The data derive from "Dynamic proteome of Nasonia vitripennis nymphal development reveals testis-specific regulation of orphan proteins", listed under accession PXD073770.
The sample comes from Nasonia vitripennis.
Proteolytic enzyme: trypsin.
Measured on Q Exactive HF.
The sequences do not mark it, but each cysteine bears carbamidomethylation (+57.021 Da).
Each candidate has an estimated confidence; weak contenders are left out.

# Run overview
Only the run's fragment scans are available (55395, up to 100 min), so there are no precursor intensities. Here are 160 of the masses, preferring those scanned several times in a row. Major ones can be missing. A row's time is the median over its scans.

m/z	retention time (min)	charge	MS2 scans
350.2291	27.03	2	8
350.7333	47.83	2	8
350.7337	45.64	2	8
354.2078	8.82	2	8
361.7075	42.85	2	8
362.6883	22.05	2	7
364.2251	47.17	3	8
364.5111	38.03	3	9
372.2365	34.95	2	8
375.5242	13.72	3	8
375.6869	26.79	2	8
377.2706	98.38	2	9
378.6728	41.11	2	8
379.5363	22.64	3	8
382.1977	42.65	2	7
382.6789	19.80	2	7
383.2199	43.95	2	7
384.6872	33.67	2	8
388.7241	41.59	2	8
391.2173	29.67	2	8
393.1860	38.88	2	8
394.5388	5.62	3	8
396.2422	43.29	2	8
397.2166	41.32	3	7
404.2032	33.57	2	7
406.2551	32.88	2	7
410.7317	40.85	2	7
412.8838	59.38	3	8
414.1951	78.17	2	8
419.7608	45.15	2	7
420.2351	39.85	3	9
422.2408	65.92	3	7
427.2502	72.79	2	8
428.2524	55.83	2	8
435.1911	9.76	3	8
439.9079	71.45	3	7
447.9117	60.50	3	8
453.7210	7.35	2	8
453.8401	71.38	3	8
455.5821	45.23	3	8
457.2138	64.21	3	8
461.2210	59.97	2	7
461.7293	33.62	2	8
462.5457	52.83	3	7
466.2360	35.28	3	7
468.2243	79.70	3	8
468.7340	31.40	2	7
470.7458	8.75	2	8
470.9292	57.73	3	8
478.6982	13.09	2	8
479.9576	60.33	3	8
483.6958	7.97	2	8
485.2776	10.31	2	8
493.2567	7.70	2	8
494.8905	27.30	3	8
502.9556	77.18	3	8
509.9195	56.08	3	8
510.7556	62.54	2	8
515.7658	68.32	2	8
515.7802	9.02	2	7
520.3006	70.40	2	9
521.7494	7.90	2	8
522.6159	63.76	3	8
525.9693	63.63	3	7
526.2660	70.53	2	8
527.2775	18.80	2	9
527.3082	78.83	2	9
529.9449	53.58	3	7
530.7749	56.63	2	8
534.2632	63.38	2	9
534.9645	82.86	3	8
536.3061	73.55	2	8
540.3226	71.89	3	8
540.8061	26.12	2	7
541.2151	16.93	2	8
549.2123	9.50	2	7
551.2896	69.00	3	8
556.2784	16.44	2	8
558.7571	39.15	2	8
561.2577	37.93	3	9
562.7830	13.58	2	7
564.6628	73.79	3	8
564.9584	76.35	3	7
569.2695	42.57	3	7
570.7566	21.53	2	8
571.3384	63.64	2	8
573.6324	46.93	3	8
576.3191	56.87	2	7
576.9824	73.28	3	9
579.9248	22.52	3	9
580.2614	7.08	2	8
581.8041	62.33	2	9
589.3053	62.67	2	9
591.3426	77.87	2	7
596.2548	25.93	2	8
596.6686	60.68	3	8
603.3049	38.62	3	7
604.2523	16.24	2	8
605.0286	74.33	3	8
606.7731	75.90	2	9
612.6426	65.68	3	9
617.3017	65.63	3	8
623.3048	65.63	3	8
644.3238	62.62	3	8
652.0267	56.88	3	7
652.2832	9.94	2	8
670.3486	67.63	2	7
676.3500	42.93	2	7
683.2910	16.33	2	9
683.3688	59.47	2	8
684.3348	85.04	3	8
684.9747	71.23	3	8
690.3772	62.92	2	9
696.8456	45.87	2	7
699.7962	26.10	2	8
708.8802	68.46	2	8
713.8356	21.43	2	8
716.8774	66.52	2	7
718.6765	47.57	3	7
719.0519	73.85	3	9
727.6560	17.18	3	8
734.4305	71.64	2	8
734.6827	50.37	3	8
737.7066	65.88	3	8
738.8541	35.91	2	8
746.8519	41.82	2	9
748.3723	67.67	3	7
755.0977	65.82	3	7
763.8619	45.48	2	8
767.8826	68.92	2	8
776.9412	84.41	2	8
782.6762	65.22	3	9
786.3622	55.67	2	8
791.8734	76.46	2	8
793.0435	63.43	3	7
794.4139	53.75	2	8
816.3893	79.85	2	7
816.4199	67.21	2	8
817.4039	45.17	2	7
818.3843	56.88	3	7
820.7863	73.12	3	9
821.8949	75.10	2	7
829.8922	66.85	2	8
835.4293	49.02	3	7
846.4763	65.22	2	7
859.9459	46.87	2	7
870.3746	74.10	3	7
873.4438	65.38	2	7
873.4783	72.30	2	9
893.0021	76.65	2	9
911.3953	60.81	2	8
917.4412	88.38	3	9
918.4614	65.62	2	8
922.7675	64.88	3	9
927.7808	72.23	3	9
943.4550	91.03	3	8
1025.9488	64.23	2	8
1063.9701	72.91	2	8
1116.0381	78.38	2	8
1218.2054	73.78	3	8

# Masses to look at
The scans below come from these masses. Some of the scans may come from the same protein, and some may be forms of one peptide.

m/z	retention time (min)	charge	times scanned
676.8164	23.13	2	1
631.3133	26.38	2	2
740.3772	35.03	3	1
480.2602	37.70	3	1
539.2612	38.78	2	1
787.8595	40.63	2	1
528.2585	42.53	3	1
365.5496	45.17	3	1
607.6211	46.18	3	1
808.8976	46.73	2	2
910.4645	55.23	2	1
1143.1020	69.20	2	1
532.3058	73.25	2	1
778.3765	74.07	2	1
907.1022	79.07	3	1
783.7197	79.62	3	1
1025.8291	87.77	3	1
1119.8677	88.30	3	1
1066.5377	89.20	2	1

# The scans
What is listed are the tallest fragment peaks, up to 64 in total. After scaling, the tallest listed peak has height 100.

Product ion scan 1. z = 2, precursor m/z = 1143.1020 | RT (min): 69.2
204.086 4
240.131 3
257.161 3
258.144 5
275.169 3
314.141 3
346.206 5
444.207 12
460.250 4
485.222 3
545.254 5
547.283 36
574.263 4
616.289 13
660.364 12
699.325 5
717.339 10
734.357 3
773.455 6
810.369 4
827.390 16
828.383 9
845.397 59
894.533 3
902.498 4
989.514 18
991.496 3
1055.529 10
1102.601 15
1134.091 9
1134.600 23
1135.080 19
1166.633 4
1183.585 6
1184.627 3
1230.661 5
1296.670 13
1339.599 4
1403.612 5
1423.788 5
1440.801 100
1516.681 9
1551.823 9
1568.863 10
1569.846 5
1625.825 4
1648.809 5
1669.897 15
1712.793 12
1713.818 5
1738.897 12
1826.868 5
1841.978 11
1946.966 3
Call: unassigned

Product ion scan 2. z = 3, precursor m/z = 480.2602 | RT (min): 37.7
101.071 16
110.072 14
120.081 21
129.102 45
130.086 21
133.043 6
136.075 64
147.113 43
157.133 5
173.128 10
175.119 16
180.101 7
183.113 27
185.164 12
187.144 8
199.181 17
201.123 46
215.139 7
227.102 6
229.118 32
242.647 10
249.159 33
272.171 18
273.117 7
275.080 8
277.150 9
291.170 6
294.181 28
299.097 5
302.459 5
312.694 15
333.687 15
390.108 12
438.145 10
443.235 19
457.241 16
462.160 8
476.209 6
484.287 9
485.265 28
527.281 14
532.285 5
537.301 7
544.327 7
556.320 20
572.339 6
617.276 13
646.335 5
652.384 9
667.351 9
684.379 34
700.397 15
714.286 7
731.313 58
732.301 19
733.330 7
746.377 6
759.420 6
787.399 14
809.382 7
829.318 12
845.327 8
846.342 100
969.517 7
Call: LVRDPASYNYIK, 90%
From: Myosin-IA (100122677, A0A7M7QSM4)
Fragment ions:
101.071 16 ?
110.072 14 ?
120.081 21 ?
129.102 45 y1-H2O
130.086 21 y1-NH3
133.043 6 ?
136.075 64 imm Y
147.113 43 y1
157.133 5 ?
173.128 10 ?
175.119 16 ?
180.101 7 ?
183.113 27 ?
185.164 12 a2
187.144 8 ?
199.181 17 ?
201.123 46 ?
215.139 7 ?
227.102 6 ?
229.118 32 ?
242.647 10 b4(2+)
249.159 33 ?
272.171 18 ?
273.117 7 ?
275.080 8 ?
277.150 9 ?
291.170 6 b5(2+)
294.181 28 ?
299.097 5 ?
302.459 5 ?
312.694 15 ?
333.687 15 ?
390.108 12 ?
438.145 10 ?
443.235 19 ?
457.241 16 ?
462.160 8 ?
476.209 6 ?
484.287 9 b4
485.265 28 ?
527.281 14 ?
532.285 5 ?
537.301 7 y4
544.327 7 ?
556.320 20 ?
572.339 6 ?
617.276 13 ?
646.335 5 ?
652.384 9 b6
667.351 9 ?
684.379 34 ?
700.397 15 ?
714.286 7 ?
731.313 58 ?
732.301 19 ?
733.330 7 ?
746.377 6 ?
759.420 6 ?
787.399 14 y6
809.382 7 ?
829.318 12 ?
845.327 8 ?
846.342 100 ?
969.517 7 ?
Probably mixed in: LDNCYFK/2 at m/z 480.22, with b2 (229.118), y2 (294.181), y3 (457.241), y4 (617.276), y5 (731.313), y6 (846.342)

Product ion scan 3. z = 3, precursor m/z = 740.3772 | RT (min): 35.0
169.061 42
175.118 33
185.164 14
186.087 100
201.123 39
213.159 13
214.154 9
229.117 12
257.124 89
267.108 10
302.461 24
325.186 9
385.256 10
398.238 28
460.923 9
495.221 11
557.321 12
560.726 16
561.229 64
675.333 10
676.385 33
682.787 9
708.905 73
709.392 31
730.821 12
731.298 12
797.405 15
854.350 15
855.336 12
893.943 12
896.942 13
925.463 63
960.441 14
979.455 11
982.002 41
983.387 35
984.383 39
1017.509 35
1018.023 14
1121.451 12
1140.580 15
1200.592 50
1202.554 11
Call: GQALGYTQSLPNKDTHLM(ox)TK, 90%
From: AAA+ ATPase domain-containing protein (A0A7M7Q299)
Fragment ions:
169.061 42 b2-NH3
175.118 33 ?
185.164 14 ?
186.087 100 b2
201.123 39 ?
213.159 13 ?
214.154 9 ?
229.117 12 ?
257.124 89 b3
267.108 10 ?
302.461 24 ?
325.186 9 internal LPN
385.256 10 ?
398.238 28 ?
460.923 9 ?
495.221 11 ?
557.321 12 ?
560.726 16 ?
561.229 64 ?
675.333 10 ?
676.385 33 ?
682.787 9 ?
708.905 73 ?
709.392 31 ?
730.821 12 ?
731.298 12 ?
797.405 15 ?
854.350 15 ?
855.336 12 ?
893.943 12 ?
896.942 13 y15(2+)
925.463 63 y16(2+)
960.441 14 ?
979.455 11 ?
982.002 41 y17(2+)
983.387 35 ?
984.383 39 ?
1017.509 35 y18(2+)
1018.023 14 ?
1121.451 12 ?
1140.580 15 ?
1200.592 50 y10
1202.554 11 ?

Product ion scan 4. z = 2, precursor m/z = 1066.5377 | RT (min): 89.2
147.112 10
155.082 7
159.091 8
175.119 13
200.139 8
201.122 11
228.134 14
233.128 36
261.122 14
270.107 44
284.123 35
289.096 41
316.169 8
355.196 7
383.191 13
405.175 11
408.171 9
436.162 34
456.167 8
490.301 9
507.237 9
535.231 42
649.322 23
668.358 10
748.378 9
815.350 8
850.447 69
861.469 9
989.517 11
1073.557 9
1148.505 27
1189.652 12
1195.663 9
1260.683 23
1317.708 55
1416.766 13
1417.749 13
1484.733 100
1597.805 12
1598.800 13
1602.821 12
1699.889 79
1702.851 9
Call: GDPYPGEVGATVQLVMEELK, 99%
From: Ferrochelatase (100119423, A0A7M7G4K2)
Fragment ions:
147.112 10 y1
155.082 7 internal PG
159.091 8 ?
175.119 13 ?
200.139 8 internal VQ-CO
201.122 11 internal TV
228.134 14 internal VQ
233.128 36 internal PY-CO
261.122 14 internal PY
270.107 44 b3
284.123 35 internal PGE
289.096 41 ?
316.169 8 ?
355.196 7 ?
383.191 13 internal PGEV
405.175 11 ?
408.171 9 ?
436.162 34 ?
456.167 8 ?
490.301 9 ?
507.237 9 ?
535.231 42 ?
649.322 23 y5
668.358 10 ?
748.378 9 y6
815.350 8 b8
850.447 69 y16(2+)
861.469 9 y7
989.517 11 y8
1073.557 9 ?
1148.505 27 ?
1189.652 12 y10
1195.663 9 ?
1260.683 23 y11
1317.708 55 y12
1416.766 13 y13
1417.749 13 ?
1484.733 100 ?
1597.805 12 ?
1598.800 13 ?
1602.821 12 y15
1699.889 79 y16
1702.851 9 ?
Probably mixed in: CGAFVIPDYDNIVSFISSK/2 at m/z 1066.53, with b3 (289.096), b4 (436.162), b5 (535.231), y6 (668.358), y14 (1597.805)

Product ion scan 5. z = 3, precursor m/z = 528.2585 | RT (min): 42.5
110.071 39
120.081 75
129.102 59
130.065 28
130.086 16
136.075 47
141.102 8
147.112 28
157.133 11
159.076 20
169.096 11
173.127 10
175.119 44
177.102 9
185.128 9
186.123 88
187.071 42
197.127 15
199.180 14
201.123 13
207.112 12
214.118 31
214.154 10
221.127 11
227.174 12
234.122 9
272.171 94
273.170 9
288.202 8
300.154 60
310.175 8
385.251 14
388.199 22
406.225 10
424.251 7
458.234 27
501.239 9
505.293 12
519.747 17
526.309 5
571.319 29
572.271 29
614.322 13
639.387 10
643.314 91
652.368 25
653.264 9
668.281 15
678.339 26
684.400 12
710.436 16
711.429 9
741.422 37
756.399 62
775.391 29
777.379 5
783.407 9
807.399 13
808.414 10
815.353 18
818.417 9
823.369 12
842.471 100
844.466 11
Call: unassigned

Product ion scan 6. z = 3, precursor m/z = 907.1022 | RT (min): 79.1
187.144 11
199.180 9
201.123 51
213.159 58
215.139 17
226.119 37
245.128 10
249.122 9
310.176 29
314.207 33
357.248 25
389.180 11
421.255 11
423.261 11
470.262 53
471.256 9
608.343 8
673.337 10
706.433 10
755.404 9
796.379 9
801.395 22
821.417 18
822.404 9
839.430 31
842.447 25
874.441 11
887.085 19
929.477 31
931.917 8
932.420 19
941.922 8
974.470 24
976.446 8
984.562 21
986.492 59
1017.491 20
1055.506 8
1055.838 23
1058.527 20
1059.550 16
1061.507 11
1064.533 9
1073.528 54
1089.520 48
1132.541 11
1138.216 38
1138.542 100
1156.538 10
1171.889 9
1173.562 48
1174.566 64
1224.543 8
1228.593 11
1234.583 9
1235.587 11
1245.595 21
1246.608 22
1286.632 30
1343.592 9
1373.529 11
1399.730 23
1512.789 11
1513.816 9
Call: TVLFSQYPQYSCATSGSSFNAIYK, 90%
From: Ferrochelatase (100119423, A0A7M7G4K2)
Fragment ions:
187.144 11 ?
199.180 9 ?
201.123 51 b2
213.159 58 ?
215.139 17 ?
226.119 37 ?
245.128 10 ?
249.122 9 ?
310.176 29 y2
314.207 33 b3
357.248 25 ?
389.180 11 internal QYP
421.255 11 ?
423.261 11 y3
470.262 53 ?
471.256 9 ?
608.343 8 y5
673.337 10 ?
706.433 10 ?
755.404 9 y6
796.379 9 ?
801.395 22 ?
821.417 18 b7-H2O
822.404 9 b7-NH3
839.430 31 b7
842.447 25 y7
874.441 11 ?
887.085 19 ?
929.477 31 y8
931.917 8 y17-H2O(2+)
932.420 19 y17-NH3(2+)
941.922 8 ?
974.470 24 ?
976.446 8 ?
984.562 21 ?
986.492 59 y9
1017.491 20 ?
1055.506 8 y10-H2O
1055.838 23 ?
1058.527 20 ?
1059.550 16 ?
1061.507 11 ?
1064.533 9 b9
1073.528 54 y10
1089.520 48 ?
1132.541 11 ?
1138.216 38 ?
1138.542 100 ?
1156.538 10 ?
1171.889 9 ?
1173.562 48 ?
1174.566 64 y11
1224.543 8 ?
1228.593 11 y12-NH3
1234.583 9 ?
1235.587 11 ?
1245.595 21 y12
1246.608 22 y12 M+1
1286.632 30 ?
1343.592 9 ?
1373.529 11 ?
1399.730 23 ?
1512.789 11 ?
1513.816 9 ?

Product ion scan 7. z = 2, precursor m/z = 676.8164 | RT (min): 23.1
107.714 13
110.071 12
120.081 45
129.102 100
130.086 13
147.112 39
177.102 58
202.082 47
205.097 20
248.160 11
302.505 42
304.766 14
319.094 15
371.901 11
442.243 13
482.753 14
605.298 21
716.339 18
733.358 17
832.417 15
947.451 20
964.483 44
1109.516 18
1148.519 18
Call: GFSNDVQYGHTK, 99%
From: Myosin-IA (100122677, A0A7M7QSM4)
Fragment ions:
107.714 13 ?
110.071 12 imm H
120.081 45 imm F
129.102 100 y1-H2O
130.086 13 y1-NH3
147.112 39 y1
177.102 58 a2
202.082 47 internal SN
205.097 20 b2
248.160 11 y2
302.505 42 ?
304.766 14 ?
319.094 15 ?
371.901 11 ?
442.243 13 y4
482.753 14 ?
605.298 21 y5
716.339 18 y6-NH3
733.358 17 y6
832.417 15 y7
947.451 20 y8
964.483 44 ?
1109.516 18 ?
1148.519 18 y10

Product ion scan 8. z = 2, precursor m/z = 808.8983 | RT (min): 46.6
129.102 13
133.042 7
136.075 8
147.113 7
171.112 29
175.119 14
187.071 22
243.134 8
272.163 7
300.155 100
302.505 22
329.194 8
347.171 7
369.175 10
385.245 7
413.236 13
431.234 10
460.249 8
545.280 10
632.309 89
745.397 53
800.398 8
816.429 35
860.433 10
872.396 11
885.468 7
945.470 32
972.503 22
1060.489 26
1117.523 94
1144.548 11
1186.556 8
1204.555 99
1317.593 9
Call: LGELSGDEAISNAANR, 99%
From: AAA+ ATPase domain-containing protein (A0A7M7Q299)
Fragment ions:
129.102 13 ?
133.042 7 ?
136.075 8 ?
147.113 7 ?
171.112 29 b2
175.119 14 y1
187.071 22 internal GE
243.134 8 internal EL
272.163 7 a3
300.155 100 b3
302.505 22 ?
329.194 8 ?
347.171 7 ?
369.175 10 ?
385.245 7 a4
413.236 13 b4
431.234 10 y4
460.249 8 ?
545.280 10 y5
632.309 89 y6
745.397 53 y7
800.398 8 ?
816.429 35 y8
860.433 10 ?
872.396 11 b9
885.468 7 ?
945.470 32 y9
972.503 22 ?
1060.489 26 y10
1117.523 94 y11
1144.548 11 ?
1186.556 8 b12
1204.555 99 y12
1317.593 9 ?

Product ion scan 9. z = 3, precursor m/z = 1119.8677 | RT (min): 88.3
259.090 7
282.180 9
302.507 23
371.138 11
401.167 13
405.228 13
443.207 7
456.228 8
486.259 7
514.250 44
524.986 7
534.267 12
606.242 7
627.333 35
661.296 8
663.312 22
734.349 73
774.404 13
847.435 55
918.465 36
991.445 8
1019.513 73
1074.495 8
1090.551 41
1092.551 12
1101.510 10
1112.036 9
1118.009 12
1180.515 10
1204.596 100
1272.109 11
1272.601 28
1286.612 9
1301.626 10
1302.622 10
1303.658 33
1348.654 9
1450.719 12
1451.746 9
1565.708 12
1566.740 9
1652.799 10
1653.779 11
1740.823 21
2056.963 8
Call: AAEELIFGQDQVTSGASSDFVNATAIAEEMVR as its M+1 isotope, 30%; else AAEELIFGQDQ(deam)VTSGASSDFVNATAIAEEMVR, 10%
From: AAA+ ATPase domain-containing protein (A0A7M7Q299), if the peptide is right
Fragment ions (best match):
259.090 7 internal EE
282.180 9 ?
302.507 23 ?
371.138 11 ?
401.167 13 b4
405.228 13 y3
443.207 7 ?
456.228 8 ?
486.259 7 ?
514.250 44 b5
524.986 7 ?
534.267 12 y4
606.242 7 ?
627.333 35 b6
661.296 8 ?
663.312 22 y5
734.349 73 y6
774.404 13 b7
847.435 55 y7
918.465 36 y8
991.445 8 ?
1019.513 73 y9
1074.495 8 b10
1090.551 41 y10
1092.551 12 ?
1101.510 10 ?
1112.036 9 ?
1118.009 12 ?
1180.515 10 ?
1204.596 100 y11
1272.109 11 ?
1272.601 28 ?
1286.612 9 ?
1301.626 10 b12
1302.622 10 b12 M+1
1303.658 33 y12
1348.654 9 ?
1450.719 12 y13
1451.746 9 ?
1565.708 12 ?
1566.740 9 ?
1652.799 10 y15
1653.779 11 ?
1740.823 21 ?
2056.963 8 ?

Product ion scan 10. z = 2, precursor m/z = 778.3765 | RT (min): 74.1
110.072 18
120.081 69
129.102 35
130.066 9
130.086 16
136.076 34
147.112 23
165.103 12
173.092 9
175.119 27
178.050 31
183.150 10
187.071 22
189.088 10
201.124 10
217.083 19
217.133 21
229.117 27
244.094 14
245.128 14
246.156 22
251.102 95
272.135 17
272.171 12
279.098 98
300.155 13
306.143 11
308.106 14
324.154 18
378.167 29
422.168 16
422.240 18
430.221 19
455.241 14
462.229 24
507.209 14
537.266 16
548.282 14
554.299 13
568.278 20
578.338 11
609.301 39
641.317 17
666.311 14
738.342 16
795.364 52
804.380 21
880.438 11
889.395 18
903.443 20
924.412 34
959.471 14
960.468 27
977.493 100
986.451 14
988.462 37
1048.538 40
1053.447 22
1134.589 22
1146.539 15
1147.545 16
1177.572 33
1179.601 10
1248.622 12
Call: DYVEAPTLEDFGAK as its M+1 isotope, 90%
Fragment ions:
110.072 18 ?
120.081 69 imm F
129.102 35 y1-H2O
130.066 9 ?
130.086 16 y1-NH3
136.076 34 imm Y
147.112 23 y1
165.103 12 ?
173.092 9 ?
175.119 27 ?
178.050 31 ?
183.150 10 ?
187.071 22 ?
189.088 10 ?
201.124 10 y2-NH3
217.083 19 ?
217.133 21 ?
229.117 27 internal VE
244.094 14 ?
245.128 14 ?
246.156 22 ?
251.102 95 a2
272.135 17 ?
272.171 12 ?
279.098 98 b2
300.155 13 internal VEA
306.143 11 ?
308.106 14 ?
324.154 18 ?
378.167 29 b3
422.168 16 ?
422.240 18 y4
430.221 19 ?
455.241 14 ?
462.229 24 ?
507.209 14 b4
537.266 16 y5
548.282 14 ?
554.299 13 ?
568.278 20 ?
578.338 11 ?
609.301 39 ?
641.317 17 ?
666.311 14 y6
738.342 16 ?
795.364 52 ?
804.380 21 ?
880.438 11 y8
889.395 18 ?
903.443 20 ?
924.412 34 ?
959.471 14 y9-H2O
960.468 27 y9-NH3
977.493 100 y9
986.451 14 ?
988.462 37 ?
1048.538 40 y10
1053.447 22 ?
1134.589 22 ?
1146.539 15 ?
1147.545 16 ?
1177.572 33 y11
1179.601 10 ?
1248.622 12 ?
Probably mixed in: AFVHWYVGEGMEEGEFSEAR/3 at m/z 777.34, with y1 (175.119), y2 (246.156), b4 (455.241), y4 (462.229), y5 (609.301), b5 (641.317), y6 (738.342), y7 (795.364), b6 (804.380), y8 (924.412), y9 (1053.447), b10 (1146.539)

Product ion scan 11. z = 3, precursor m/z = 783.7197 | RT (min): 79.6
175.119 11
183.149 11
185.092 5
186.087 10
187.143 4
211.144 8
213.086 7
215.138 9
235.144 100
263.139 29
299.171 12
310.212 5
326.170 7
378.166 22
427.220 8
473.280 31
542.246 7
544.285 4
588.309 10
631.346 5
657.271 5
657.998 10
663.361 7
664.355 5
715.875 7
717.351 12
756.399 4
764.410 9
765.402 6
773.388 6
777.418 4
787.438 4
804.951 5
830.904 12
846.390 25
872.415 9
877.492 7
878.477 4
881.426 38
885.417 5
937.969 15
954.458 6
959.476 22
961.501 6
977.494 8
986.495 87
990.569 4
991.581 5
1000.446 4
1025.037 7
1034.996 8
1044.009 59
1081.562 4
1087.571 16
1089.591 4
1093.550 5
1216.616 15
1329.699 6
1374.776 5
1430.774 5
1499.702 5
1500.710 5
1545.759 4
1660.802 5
Call: YVDPLTDDTLEKIEEDGIQR, 99%
From: Ferrochelatase (100119423, A0A7M7G4K2)
Fragment ions:
175.119 11 y1
183.149 11 internal PL-CO
185.092 5 internal DP-CO
186.087 10 ?
187.143 4 internal LT-CO
211.144 8 internal PL
213.086 7 internal DP
215.138 9 internal LT
235.144 100 a2
263.139 29 b2
299.171 12 internal GIQ
310.212 5 ?
326.170 7 internal DPL
378.166 22 b3
427.220 8 internal DPLT
473.280 31 y4
542.246 7 internal PLTDD
544.285 4 y9(2+)
588.309 10 b5
631.346 5 ?
657.271 5 ?
657.998 10 y17(3+)
663.361 7 ?
664.355 5 ?
715.875 7 y12(2+)
717.351 12 y6
756.399 4 ?
764.410 9 ?
765.402 6 ?
773.388 6 y13(2+)
777.418 4 ?
787.438 4 ?
804.951 5 ?
830.904 12 y14(2+)
846.390 25 y7
872.415 9 b15-H2O(2+)
877.492 7 ?
878.477 4 ?
881.426 38 b15(2+)
885.417 5 ?
937.969 15 y16(2+)
954.458 6 ?
959.476 22 y8
961.501 6 ?
977.494 8 y17-H2O(2+)
986.495 87 y17(2+)
990.569 4 ?
991.581 5 ?
1000.446 4 ?
1025.037 7 ?
1034.996 8 y18-H2O(2+)
1044.009 59 y18(2+)
1081.562 4 ?
1087.571 16 y9
1089.591 4 ?
1093.550 5 y19(2+)
1216.616 15 y10
1329.699 6 y11
1374.776 5 ?
1430.774 5 ?
1499.702 5 ?
1500.710 5 ?
1545.759 4 y13
1660.802 5 y14

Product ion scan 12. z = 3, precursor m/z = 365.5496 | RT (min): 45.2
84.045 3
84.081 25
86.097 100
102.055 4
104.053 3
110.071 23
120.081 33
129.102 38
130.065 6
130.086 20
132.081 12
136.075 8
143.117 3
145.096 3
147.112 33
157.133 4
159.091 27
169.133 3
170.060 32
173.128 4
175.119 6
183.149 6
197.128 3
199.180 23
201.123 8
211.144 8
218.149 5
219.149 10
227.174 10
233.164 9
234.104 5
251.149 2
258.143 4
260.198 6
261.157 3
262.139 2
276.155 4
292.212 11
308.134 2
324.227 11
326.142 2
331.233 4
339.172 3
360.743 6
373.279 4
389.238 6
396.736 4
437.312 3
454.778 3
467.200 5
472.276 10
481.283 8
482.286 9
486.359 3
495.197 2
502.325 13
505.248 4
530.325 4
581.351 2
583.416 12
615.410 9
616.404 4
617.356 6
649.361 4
Call: WSTHPLLIK, 99%
From: Ferrochelatase (100119423, A0A7M7G4K2)
Fragment ions:
84.045 3 ?
84.081 25 imm K-NH3
86.097 100 imm L/I
102.055 4 ?
104.053 3 ?
110.071 23 imm H
120.081 33 ?
129.102 38 y1-H2O
130.065 6 ?
130.086 20 y1-NH3
132.081 12 ?
136.075 8 ?
143.117 3 ?
145.096 3 ?
147.112 33 y1
157.133 4 ?
159.091 27 imm W
169.133 3 ?
170.060 32 ?
173.128 4 ?
175.119 6 ?
183.149 6 ?
197.128 3 ?
199.180 23 ?
201.123 8 ?
211.144 8 ?
218.149 5 ?
219.149 10 ?
227.174 10 ?
233.164 9 ?
234.104 5 ?
251.149 2 ?
258.143 4 ?
260.198 6 y2
261.157 3 ?
262.139 2 ?
276.155 4 ?
292.212 11 y5(2+)
308.134 2 internal STH-H2O
324.227 11 internal PLL
326.142 2 internal STH
331.233 4 ?
339.172 3 ?
360.743 6 y6(2+)
373.279 4 y3
389.238 6 ?
396.736 4 ?
437.312 3 internal PLLI
454.778 3 y8(2+)
467.200 5 ?
472.276 10 ?
481.283 8 ?
482.286 9 ?
486.359 3 y4
495.197 2 ?
502.325 13 ?
505.248 4 ?
530.325 4 ?
581.351 2 ?
583.416 12 y5
615.410 9 ?
616.404 4 ?
617.356 6 ?
649.361 4 ?

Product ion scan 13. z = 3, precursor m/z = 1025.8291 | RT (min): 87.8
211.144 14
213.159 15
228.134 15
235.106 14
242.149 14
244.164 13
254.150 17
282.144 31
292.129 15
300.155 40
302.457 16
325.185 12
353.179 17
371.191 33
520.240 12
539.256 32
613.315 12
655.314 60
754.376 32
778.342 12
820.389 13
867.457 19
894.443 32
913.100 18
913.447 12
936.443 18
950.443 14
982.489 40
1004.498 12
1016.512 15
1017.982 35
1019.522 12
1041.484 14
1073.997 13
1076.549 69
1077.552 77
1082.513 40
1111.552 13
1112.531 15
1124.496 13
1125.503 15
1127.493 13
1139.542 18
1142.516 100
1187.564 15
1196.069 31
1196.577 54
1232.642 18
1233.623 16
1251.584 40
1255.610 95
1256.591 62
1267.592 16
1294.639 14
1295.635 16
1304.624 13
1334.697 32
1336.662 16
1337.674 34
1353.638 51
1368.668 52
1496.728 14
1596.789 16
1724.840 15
Call: EGIAWQNIEYFNNQIICDLVEQNHK, 99%
From: Myosin-IA (100122677, A0A7M7QSM4)
Fragment ions:
211.144 14 ?
213.159 15 internal LV
228.134 15 internal NI
235.106 14 ?
242.149 14 internal QI
244.164 13 ?
254.150 17 ?
282.144 31 b3-H2O
292.129 15 ?
300.155 40 b3
302.457 16 ?
325.185 12 ?
353.179 17 b4-H2O
371.191 33 b4
520.240 12 internal NIEY
539.256 32 b5-H2O
613.315 12 ?
655.314 60 y5
754.376 32 y6
778.342 12 ?
820.389 13 ?
867.457 19 y7
894.443 32 b8-H2O
913.100 18 ?
913.447 12 ?
936.443 18 y15(2+)
950.443 14 ?
982.489 40 y8
1004.498 12 ?
1016.512 15 ?
1017.982 35 y16(2+)
1019.522 12 ?
1041.484 14 b9
1073.997 13 y17-NH3(2+)
1076.549 69 ?
1077.552 77 ?
1082.513 40 y17(2+)
1111.552 13 ?
1112.531 15 ?
1124.496 13 y9-H2O
1125.503 15 y9-NH3
1127.493 13 ?
1139.542 18 ?
1142.516 100 y9
1187.564 15 y19-NH3(2+)
1196.069 31 y19(2+)
1196.577 54 y19(2+) M+1
1232.642 18 ?
1233.623 16 ?
1251.584 40 y20-NH3(2+)
1255.610 95 y10
1256.591 62 ?
1267.592 16 ?
1294.639 14 ?
1295.635 16 ?
1304.624 13 ?
1334.697 32 ?
1336.662 16 ?
1337.674 34 ?
1353.638 51 ?
1368.668 52 y11
1496.728 14 y12
1596.789 16 ?
1724.840 15 y14

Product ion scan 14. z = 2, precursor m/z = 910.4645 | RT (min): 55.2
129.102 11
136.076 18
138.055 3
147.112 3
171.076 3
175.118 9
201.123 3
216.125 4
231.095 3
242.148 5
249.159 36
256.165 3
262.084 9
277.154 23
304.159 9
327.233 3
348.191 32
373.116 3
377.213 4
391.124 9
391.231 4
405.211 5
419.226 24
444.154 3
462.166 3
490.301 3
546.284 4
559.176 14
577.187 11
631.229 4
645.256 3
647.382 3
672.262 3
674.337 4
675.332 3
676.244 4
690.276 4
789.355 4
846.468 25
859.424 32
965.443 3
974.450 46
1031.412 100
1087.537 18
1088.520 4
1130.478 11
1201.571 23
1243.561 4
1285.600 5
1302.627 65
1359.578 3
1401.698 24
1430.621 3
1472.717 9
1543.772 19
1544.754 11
Call: YIAAVTNIDGQQEIER, 99%
From: Myosin-IA (100122677, A0A7M7QSM4)
Fragment ions:
129.102 11 ?
136.076 18 imm Y
138.055 3 ?
147.112 3 ?
171.076 3 ?
175.118 9 y1
201.123 3 internal VT
216.125 4 ?
231.095 3 ?
242.148 5 internal AAV
249.159 36 a2
256.165 3 internal IAA
262.084 9 ?
277.154 23 b2
304.159 9 y2
327.233 3 ?
348.191 32 b3
373.116 3 ?
377.213 4 ?
391.124 9 ?
391.231 4 a4
405.211 5 ?
419.226 24 b4
444.154 3 ?
462.166 3 ?
490.301 3 ?
546.284 4 y4
559.176 14 ?
577.187 11 ?
631.229 4 ?
645.256 3 ?
647.382 3 ?
672.262 3 ?
674.337 4 y5
675.332 3 ?
676.244 4 ?
690.276 4 ?
789.355 4 ?
846.468 25 b8
859.424 32 y7
965.443 3 ?
974.450 46 y8
1031.412 100 ?
1087.537 18 y9
1088.520 4 ?
1130.478 11 ?
1201.571 23 y10
1243.561 4 ?
1285.600 5 y11-NH3
1302.627 65 y11
1359.578 3 ?
1401.698 24 y12
1430.621 3 ?
1472.717 9 y13
1543.772 19 y14
1544.754 11 ?

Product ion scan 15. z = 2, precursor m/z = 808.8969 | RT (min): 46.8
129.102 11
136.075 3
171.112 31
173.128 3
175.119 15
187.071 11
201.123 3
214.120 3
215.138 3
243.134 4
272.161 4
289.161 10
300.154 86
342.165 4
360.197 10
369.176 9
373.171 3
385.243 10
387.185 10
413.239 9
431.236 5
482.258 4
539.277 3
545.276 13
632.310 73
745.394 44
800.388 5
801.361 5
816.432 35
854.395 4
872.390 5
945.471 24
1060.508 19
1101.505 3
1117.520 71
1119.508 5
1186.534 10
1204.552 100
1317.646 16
Same precursor as scan 8 and at about the same time. The peaks in common include scan 8's y5, y6, y7, y8, y9, y10, y11 and y12.
Call: LGELSGDEAISNAANR, 99%
From: AAA+ ATPase domain-containing protein (A0A7M7Q299)
Fragment ions:
129.102 11 ?
136.075 3 ?
171.112 31 b2
173.128 3 internal LS-CO
175.119 15 y1
187.071 11 internal GE
201.123 3 internal LS
214.120 3 ?
215.138 3 internal EL-CO
243.134 4 internal EL
272.161 4 a3
289.161 10 y2
300.154 86 b3
342.165 4 ?
360.197 10 y3
369.176 9 ?
373.171 3 internal LSGD
385.243 10 a4
387.185 10 internal GELS
413.239 9 b4
431.236 5 y4
482.258 4 b5-H2O
539.277 3 b6-H2O
545.276 13 y5
632.310 73 y6
745.394 44 y7
800.388 5 prec-NH3(2+)
801.361 5 b8
816.432 35 y8
854.395 4 b9-H2O
872.390 5 b9
945.471 24 y9
1060.508 19 y10
1101.505 3 ?
1117.520 71 y11
1119.508 5 ?
1186.534 10 y12-H2O
1204.552 100 y12
1317.646 16 y13

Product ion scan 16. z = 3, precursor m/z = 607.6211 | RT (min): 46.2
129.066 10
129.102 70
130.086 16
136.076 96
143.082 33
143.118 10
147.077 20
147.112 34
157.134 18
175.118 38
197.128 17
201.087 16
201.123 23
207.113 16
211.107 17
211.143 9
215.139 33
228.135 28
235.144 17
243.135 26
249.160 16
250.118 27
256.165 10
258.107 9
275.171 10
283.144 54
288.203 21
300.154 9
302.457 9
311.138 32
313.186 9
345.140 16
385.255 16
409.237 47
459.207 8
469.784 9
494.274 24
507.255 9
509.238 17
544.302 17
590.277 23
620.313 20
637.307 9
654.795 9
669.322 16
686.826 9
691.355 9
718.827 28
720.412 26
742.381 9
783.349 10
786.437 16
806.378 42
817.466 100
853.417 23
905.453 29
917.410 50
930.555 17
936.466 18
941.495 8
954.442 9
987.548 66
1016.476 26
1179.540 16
Call: AAIEGAEYVTM(ox)DHLER, 99%
From: AAA+ ATPase domain-containing protein (A0A7M7Q299)
Fragment ions:
129.066 10 ?
129.102 70 ?
130.086 16 ?
136.076 96 imm Y
143.082 33 b2
143.118 10 ?
147.077 20 ?
147.112 34 ?
157.134 18 ?
175.118 38 y1
197.128 17 ?
201.087 16 ?
201.123 23 ?
207.113 16 ?
211.107 17 ?
211.143 9 ?
215.139 33 ?
228.135 28 ?
235.144 17 ?
243.135 26 ?
249.160 16 ?
250.118 27 ?
256.165 10 b3
258.107 9 internal EGA
275.171 10 ?
283.144 54 ?
288.203 21 ?
300.154 9 internal IEG
302.457 9 ?
311.138 32 ?
313.186 9 ?
345.140 16 ?
385.255 16 ?
409.237 47 ?
459.207 8 y7(2+)
469.784 9 ?
494.274 24 ?
507.255 9 ?
509.238 17 ?
544.302 17 ?
590.277 23 y9(2+)
620.313 20 ?
637.307 9 ?
654.795 9 y10(2+)
669.322 16 y5
686.826 9 y12-CH4SO(2+)
691.355 9 ?
718.827 28 y12(2+)
720.412 26 ?
742.381 9 ?
783.349 10 y13(2+)
786.437 16 ?
806.378 42 ?
817.466 100 ?
853.417 23 y7-CH4SO
905.453 29 ?
917.410 50 y7
930.555 17 ?
936.466 18 ?
941.495 8 ?
954.442 9 ?
987.548 66 ?
1016.476 26 y8
1179.540 16 y9

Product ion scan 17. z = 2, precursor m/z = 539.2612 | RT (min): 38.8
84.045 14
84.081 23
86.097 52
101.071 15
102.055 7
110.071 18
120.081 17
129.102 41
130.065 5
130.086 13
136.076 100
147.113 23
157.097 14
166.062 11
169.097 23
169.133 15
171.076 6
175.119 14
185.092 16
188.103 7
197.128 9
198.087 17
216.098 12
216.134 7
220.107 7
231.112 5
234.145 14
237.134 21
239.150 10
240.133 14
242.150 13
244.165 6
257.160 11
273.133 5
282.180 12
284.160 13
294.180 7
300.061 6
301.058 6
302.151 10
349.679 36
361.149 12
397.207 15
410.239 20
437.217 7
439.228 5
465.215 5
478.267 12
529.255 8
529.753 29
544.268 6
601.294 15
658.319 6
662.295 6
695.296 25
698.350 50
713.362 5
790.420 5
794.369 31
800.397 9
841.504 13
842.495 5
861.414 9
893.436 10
Call: SPVVFDEER, 90%
From: Myosin-IA (100122677, A0A7M7QSM4)
Fragment ions:
84.045 14 imm E-H2O
84.081 23 ?
86.097 52 ?
101.071 15 ?
102.055 7 imm E
110.071 18 ?
120.081 17 imm F
129.102 41 ?
130.065 5 ?
130.086 13 ?
136.076 100 ?
147.113 23 ?
157.097 14 a2
166.062 11 ?
169.097 23 ?
169.133 15 ?
171.076 6 ?
175.119 14 y1
185.092 16 b2
188.103 7 ?
197.128 9 ?
198.087 17 ?
216.098 12 ?
216.134 7 ?
220.107 7 ?
231.112 5 ?
234.145 14 ?
237.134 21 ?
239.150 10 ?
240.133 14 ?
242.150 13 ?
244.165 6 ?
257.160 11 ?
273.133 5 ?
282.180 12 ?
284.160 13 b3
294.180 7 ?
300.061 6 ?
301.058 6 ?
302.151 10 ?
349.679 36 ?
361.149 12 ?
397.207 15 ?
410.239 20 ?
437.217 7 ?
439.228 5 ?
465.215 5 ?
478.267 12 ?
529.255 8 ?
529.753 29 ?
544.268 6 ?
601.294 15 ?
658.319 6 ?
662.295 6 ?
695.296 25 y5
698.350 50 ?
713.362 5 ?
790.420 5 ?
794.369 31 y6
800.397 9 ?
841.504 13 ?
842.495 5 ?
861.414 9 ?
893.436 10 y7

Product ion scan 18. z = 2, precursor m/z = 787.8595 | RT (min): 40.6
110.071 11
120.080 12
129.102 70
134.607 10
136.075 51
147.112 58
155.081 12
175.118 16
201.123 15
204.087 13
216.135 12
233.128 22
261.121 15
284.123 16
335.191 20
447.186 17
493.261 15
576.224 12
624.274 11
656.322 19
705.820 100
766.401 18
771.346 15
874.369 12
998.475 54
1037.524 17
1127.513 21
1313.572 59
Call: YPGEEGGIDYSASTK as its M+1 isotope, 99%
From: AAA+ ATPase domain-containing protein (A0A7M7Q299)
Fragment ions:
110.071 11 ?
120.080 12 ?
129.102 70 y1-H2O
134.607 10 ?
136.075 51 imm Y
147.112 58 y1
155.081 12 internal PG
175.118 16 ?
201.123 15 ?
204.087 13 ?
216.135 12 ?
233.128 22 a2
261.121 15 b2
284.123 16 internal PGE
335.191 20 y3
447.186 17 b4
493.261 15 y5
576.224 12 b5
624.274 11 ?
656.322 19 y6
705.820 100 y14(2+)
766.401 18 ?
771.346 15 y7
874.369 12 ?
998.475 54 y10
1037.524 17 ?
1127.513 21 y11
1313.572 59 y13

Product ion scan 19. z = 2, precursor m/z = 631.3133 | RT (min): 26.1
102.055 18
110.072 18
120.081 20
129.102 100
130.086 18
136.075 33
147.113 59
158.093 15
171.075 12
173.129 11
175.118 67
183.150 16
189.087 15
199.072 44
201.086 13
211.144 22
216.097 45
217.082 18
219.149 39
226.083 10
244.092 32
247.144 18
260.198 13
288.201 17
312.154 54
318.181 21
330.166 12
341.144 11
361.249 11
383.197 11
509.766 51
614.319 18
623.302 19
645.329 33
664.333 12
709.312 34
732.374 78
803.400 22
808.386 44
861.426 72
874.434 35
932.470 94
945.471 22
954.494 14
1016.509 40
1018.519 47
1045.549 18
Call: ESIAENQETIK, 90%
From: Transforming acidic coiled-coil-containing protein C-terminal domain-containing protein (100114802, A0A7M7LSB7)
Fragment ions:
102.055 18 a1
110.072 18 ?
120.081 20 ?
129.102 100 y1-H2O
130.086 18 y1-NH3
136.075 33 ?
147.113 59 y1
158.093 15 ?
171.075 12 ?
173.129 11 ?
175.118 67 ?
183.150 16 ?
189.087 15 a2
199.072 44 b2-H2O
201.086 13 ?
211.144 22 ?
216.097 45 ?
217.082 18 b2
219.149 39 ?
226.083 10 ?
244.092 32 ?
247.144 18 ?
260.198 13 y2
288.201 17 ?
312.154 54 b3-H2O
318.181 21 ?
330.166 12 b3
341.144 11 ?
361.249 11 y3
383.197 11 b4-H2O
509.766 51 ?
614.319 18 ?
623.302 19 ?
645.329 33 ?
664.333 12 ?
709.312 34 ?
732.374 78 ?
803.400 22 ?
808.386 44 ?
861.426 72 y7
874.434 35 ?
932.470 94 y8
945.471 22 ?
954.494 14 ?
1016.509 40 ?
1018.519 47 ?
1045.549 18 y9
Probably mixed in: FVAAAASSGSPAAR/2 at m/z 631.83, with y1 (175.118), b2 (247.144), b3 (318.181), y7 (645.329), y9 (803.400), y10 (874.434), y11 (945.471), y12 (1016.509)

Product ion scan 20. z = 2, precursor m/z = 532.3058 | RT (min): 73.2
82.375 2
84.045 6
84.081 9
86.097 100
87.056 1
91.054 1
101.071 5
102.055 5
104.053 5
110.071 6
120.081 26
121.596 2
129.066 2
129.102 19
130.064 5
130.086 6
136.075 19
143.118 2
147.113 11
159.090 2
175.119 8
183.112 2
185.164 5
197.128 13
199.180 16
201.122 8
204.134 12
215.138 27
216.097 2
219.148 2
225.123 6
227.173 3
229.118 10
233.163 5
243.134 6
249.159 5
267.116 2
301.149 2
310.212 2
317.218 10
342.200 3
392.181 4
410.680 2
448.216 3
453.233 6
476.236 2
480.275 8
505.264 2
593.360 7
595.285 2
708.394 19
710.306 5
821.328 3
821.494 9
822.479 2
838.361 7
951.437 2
Call: EIIDLYLGK, 99%
From: AAA+ ATPase domain-containing protein (A0A7M7Q299)
Fragment ions:
82.375 2 ?
84.045 6 imm E-H2O
84.081 9 imm K-NH3
86.097 100 imm L/I
87.056 1 ?
91.054 1 ?
101.071 5 ?
102.055 5 a1
104.053 5 ?
110.071 6 ?
120.081 26 ?
121.596 2 ?
129.066 2 ?
129.102 19 y1-H2O
130.064 5 ?
130.086 6 y1-NH3
136.075 19 imm Y
143.118 2 ?
147.113 11 y1
159.090 2 ?
175.119 8 ?
183.112 2 ?
185.164 5 ?
197.128 13 ?
199.180 16 internal II-CO
201.122 8 internal ID-CO
204.134 12 y2
215.138 27 a2
216.097 2 ?
219.148 2 ?
225.123 6 b2-H2O
227.173 3 internal II
229.118 10 internal ID
233.163 5 ?
243.134 6 b2
249.159 5 ?
267.116 2 ?
301.149 2 ?
310.212 2 ?
317.218 10 y3
342.200 3 internal IID
392.181 4 internal DLY
410.680 2 ?
448.216 3 ?
453.233 6 b4-H2O
476.236 2 ?
480.275 8 ?
505.264 2 internal IDLY
593.360 7 y5
595.285 2 ?
708.394 19 y6
710.306 5 ?
821.328 3 ?
821.494 9 ?
822.479 2 ?
838.361 7 ?
951.437 2 ?

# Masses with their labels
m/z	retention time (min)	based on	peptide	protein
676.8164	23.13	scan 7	GFSNDVQYGHTK	Myosin-IA (A0A7M7QSM4)
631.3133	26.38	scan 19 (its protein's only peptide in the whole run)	ESIAENQETIK	Transforming acidic coiled-coil-containing protein C-terminal domain-containing protein (A0A7M7LSB7) (rests on one peptide)
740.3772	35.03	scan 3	GQALGYTQSLPNKDTHLM(ox)TK	AAA+ ATPase domain-containing protein (A0A7M7Q299)
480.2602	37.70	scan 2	LVRDPASYNYIK	Myosin-IA (A0A7M7QSM4)
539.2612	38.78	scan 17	SPVVFDEER	Myosin-IA (A0A7M7QSM4)
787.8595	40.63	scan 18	YPGEEGGIDYSASTK as its M+1 isotope	AAA+ ATPase domain-containing protein (A0A7M7Q299)
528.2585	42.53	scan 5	unknown	-
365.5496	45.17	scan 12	WSTHPLLIK	Ferrochelatase (A0A7M7G4K2)
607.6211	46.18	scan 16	AAIEGAEYVTM(ox)DHLER	AAA+ ATPase domain-containing protein (A0A7M7Q299)
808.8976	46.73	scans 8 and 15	LGELSGDEAISNAANR	AAA+ ATPase domain-containing protein (A0A7M7Q299)
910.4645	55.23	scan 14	YIAAVTNIDGQQEIER	Myosin-IA (A0A7M7QSM4)
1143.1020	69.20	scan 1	unknown	-
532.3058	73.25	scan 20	EIIDLYLGK	AAA+ ATPase domain-containing protein (A0A7M7Q299)
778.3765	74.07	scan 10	DYVEAPTLEDFGAK as its M+1 isotope	-
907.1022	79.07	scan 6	TVLFSQYPQYSCATSGSSFNAIYK	Ferrochelatase (A0A7M7G4K2)
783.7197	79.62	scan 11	YVDPLTDDTLEKIEEDGIQR	Ferrochelatase (A0A7M7G4K2)
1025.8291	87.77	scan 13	EGIAWQNIEYFNNQIICDLVEQNHK	Myosin-IA (A0A7M7QSM4)
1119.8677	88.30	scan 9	AAEELIFGQDQVTSGASSDFVNATAIAEEMVR as its M+1 isotope (only a guess)	AAA+ ATPase domain-containing protein (A0A7M7Q299), if the peptide is right
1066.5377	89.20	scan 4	GDPYPGEVGATVQLVMEELK	Ferrochelatase (A0A7M7G4K2)

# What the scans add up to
- Scans 2, 7, 13, 14 and 17: 5 peptides of Myosin-IA (100122677, A0A7M7QSM4). These scans cover residues 116-131, 219-230, 425-449, 596-604 and 666-677 of its 1019 residues.
- Scans 3, 8, 15, 16, 18 and 20: 5 peptides of AAA+ ATPase domain-containing protein (A0A7M7Q299). These scans cover residues 201-216, 492-500, 534-549, 602-621 and 682-696 of its 772 residues. Scan 9 may belong here too.
- Scans 4, 6, 11 and 12: 4 peptides of Ferrochelatase (100119423, A0A7M7G4K2). These scans cover residues 139-182, 201-209 and 247-266 of its 398 residues.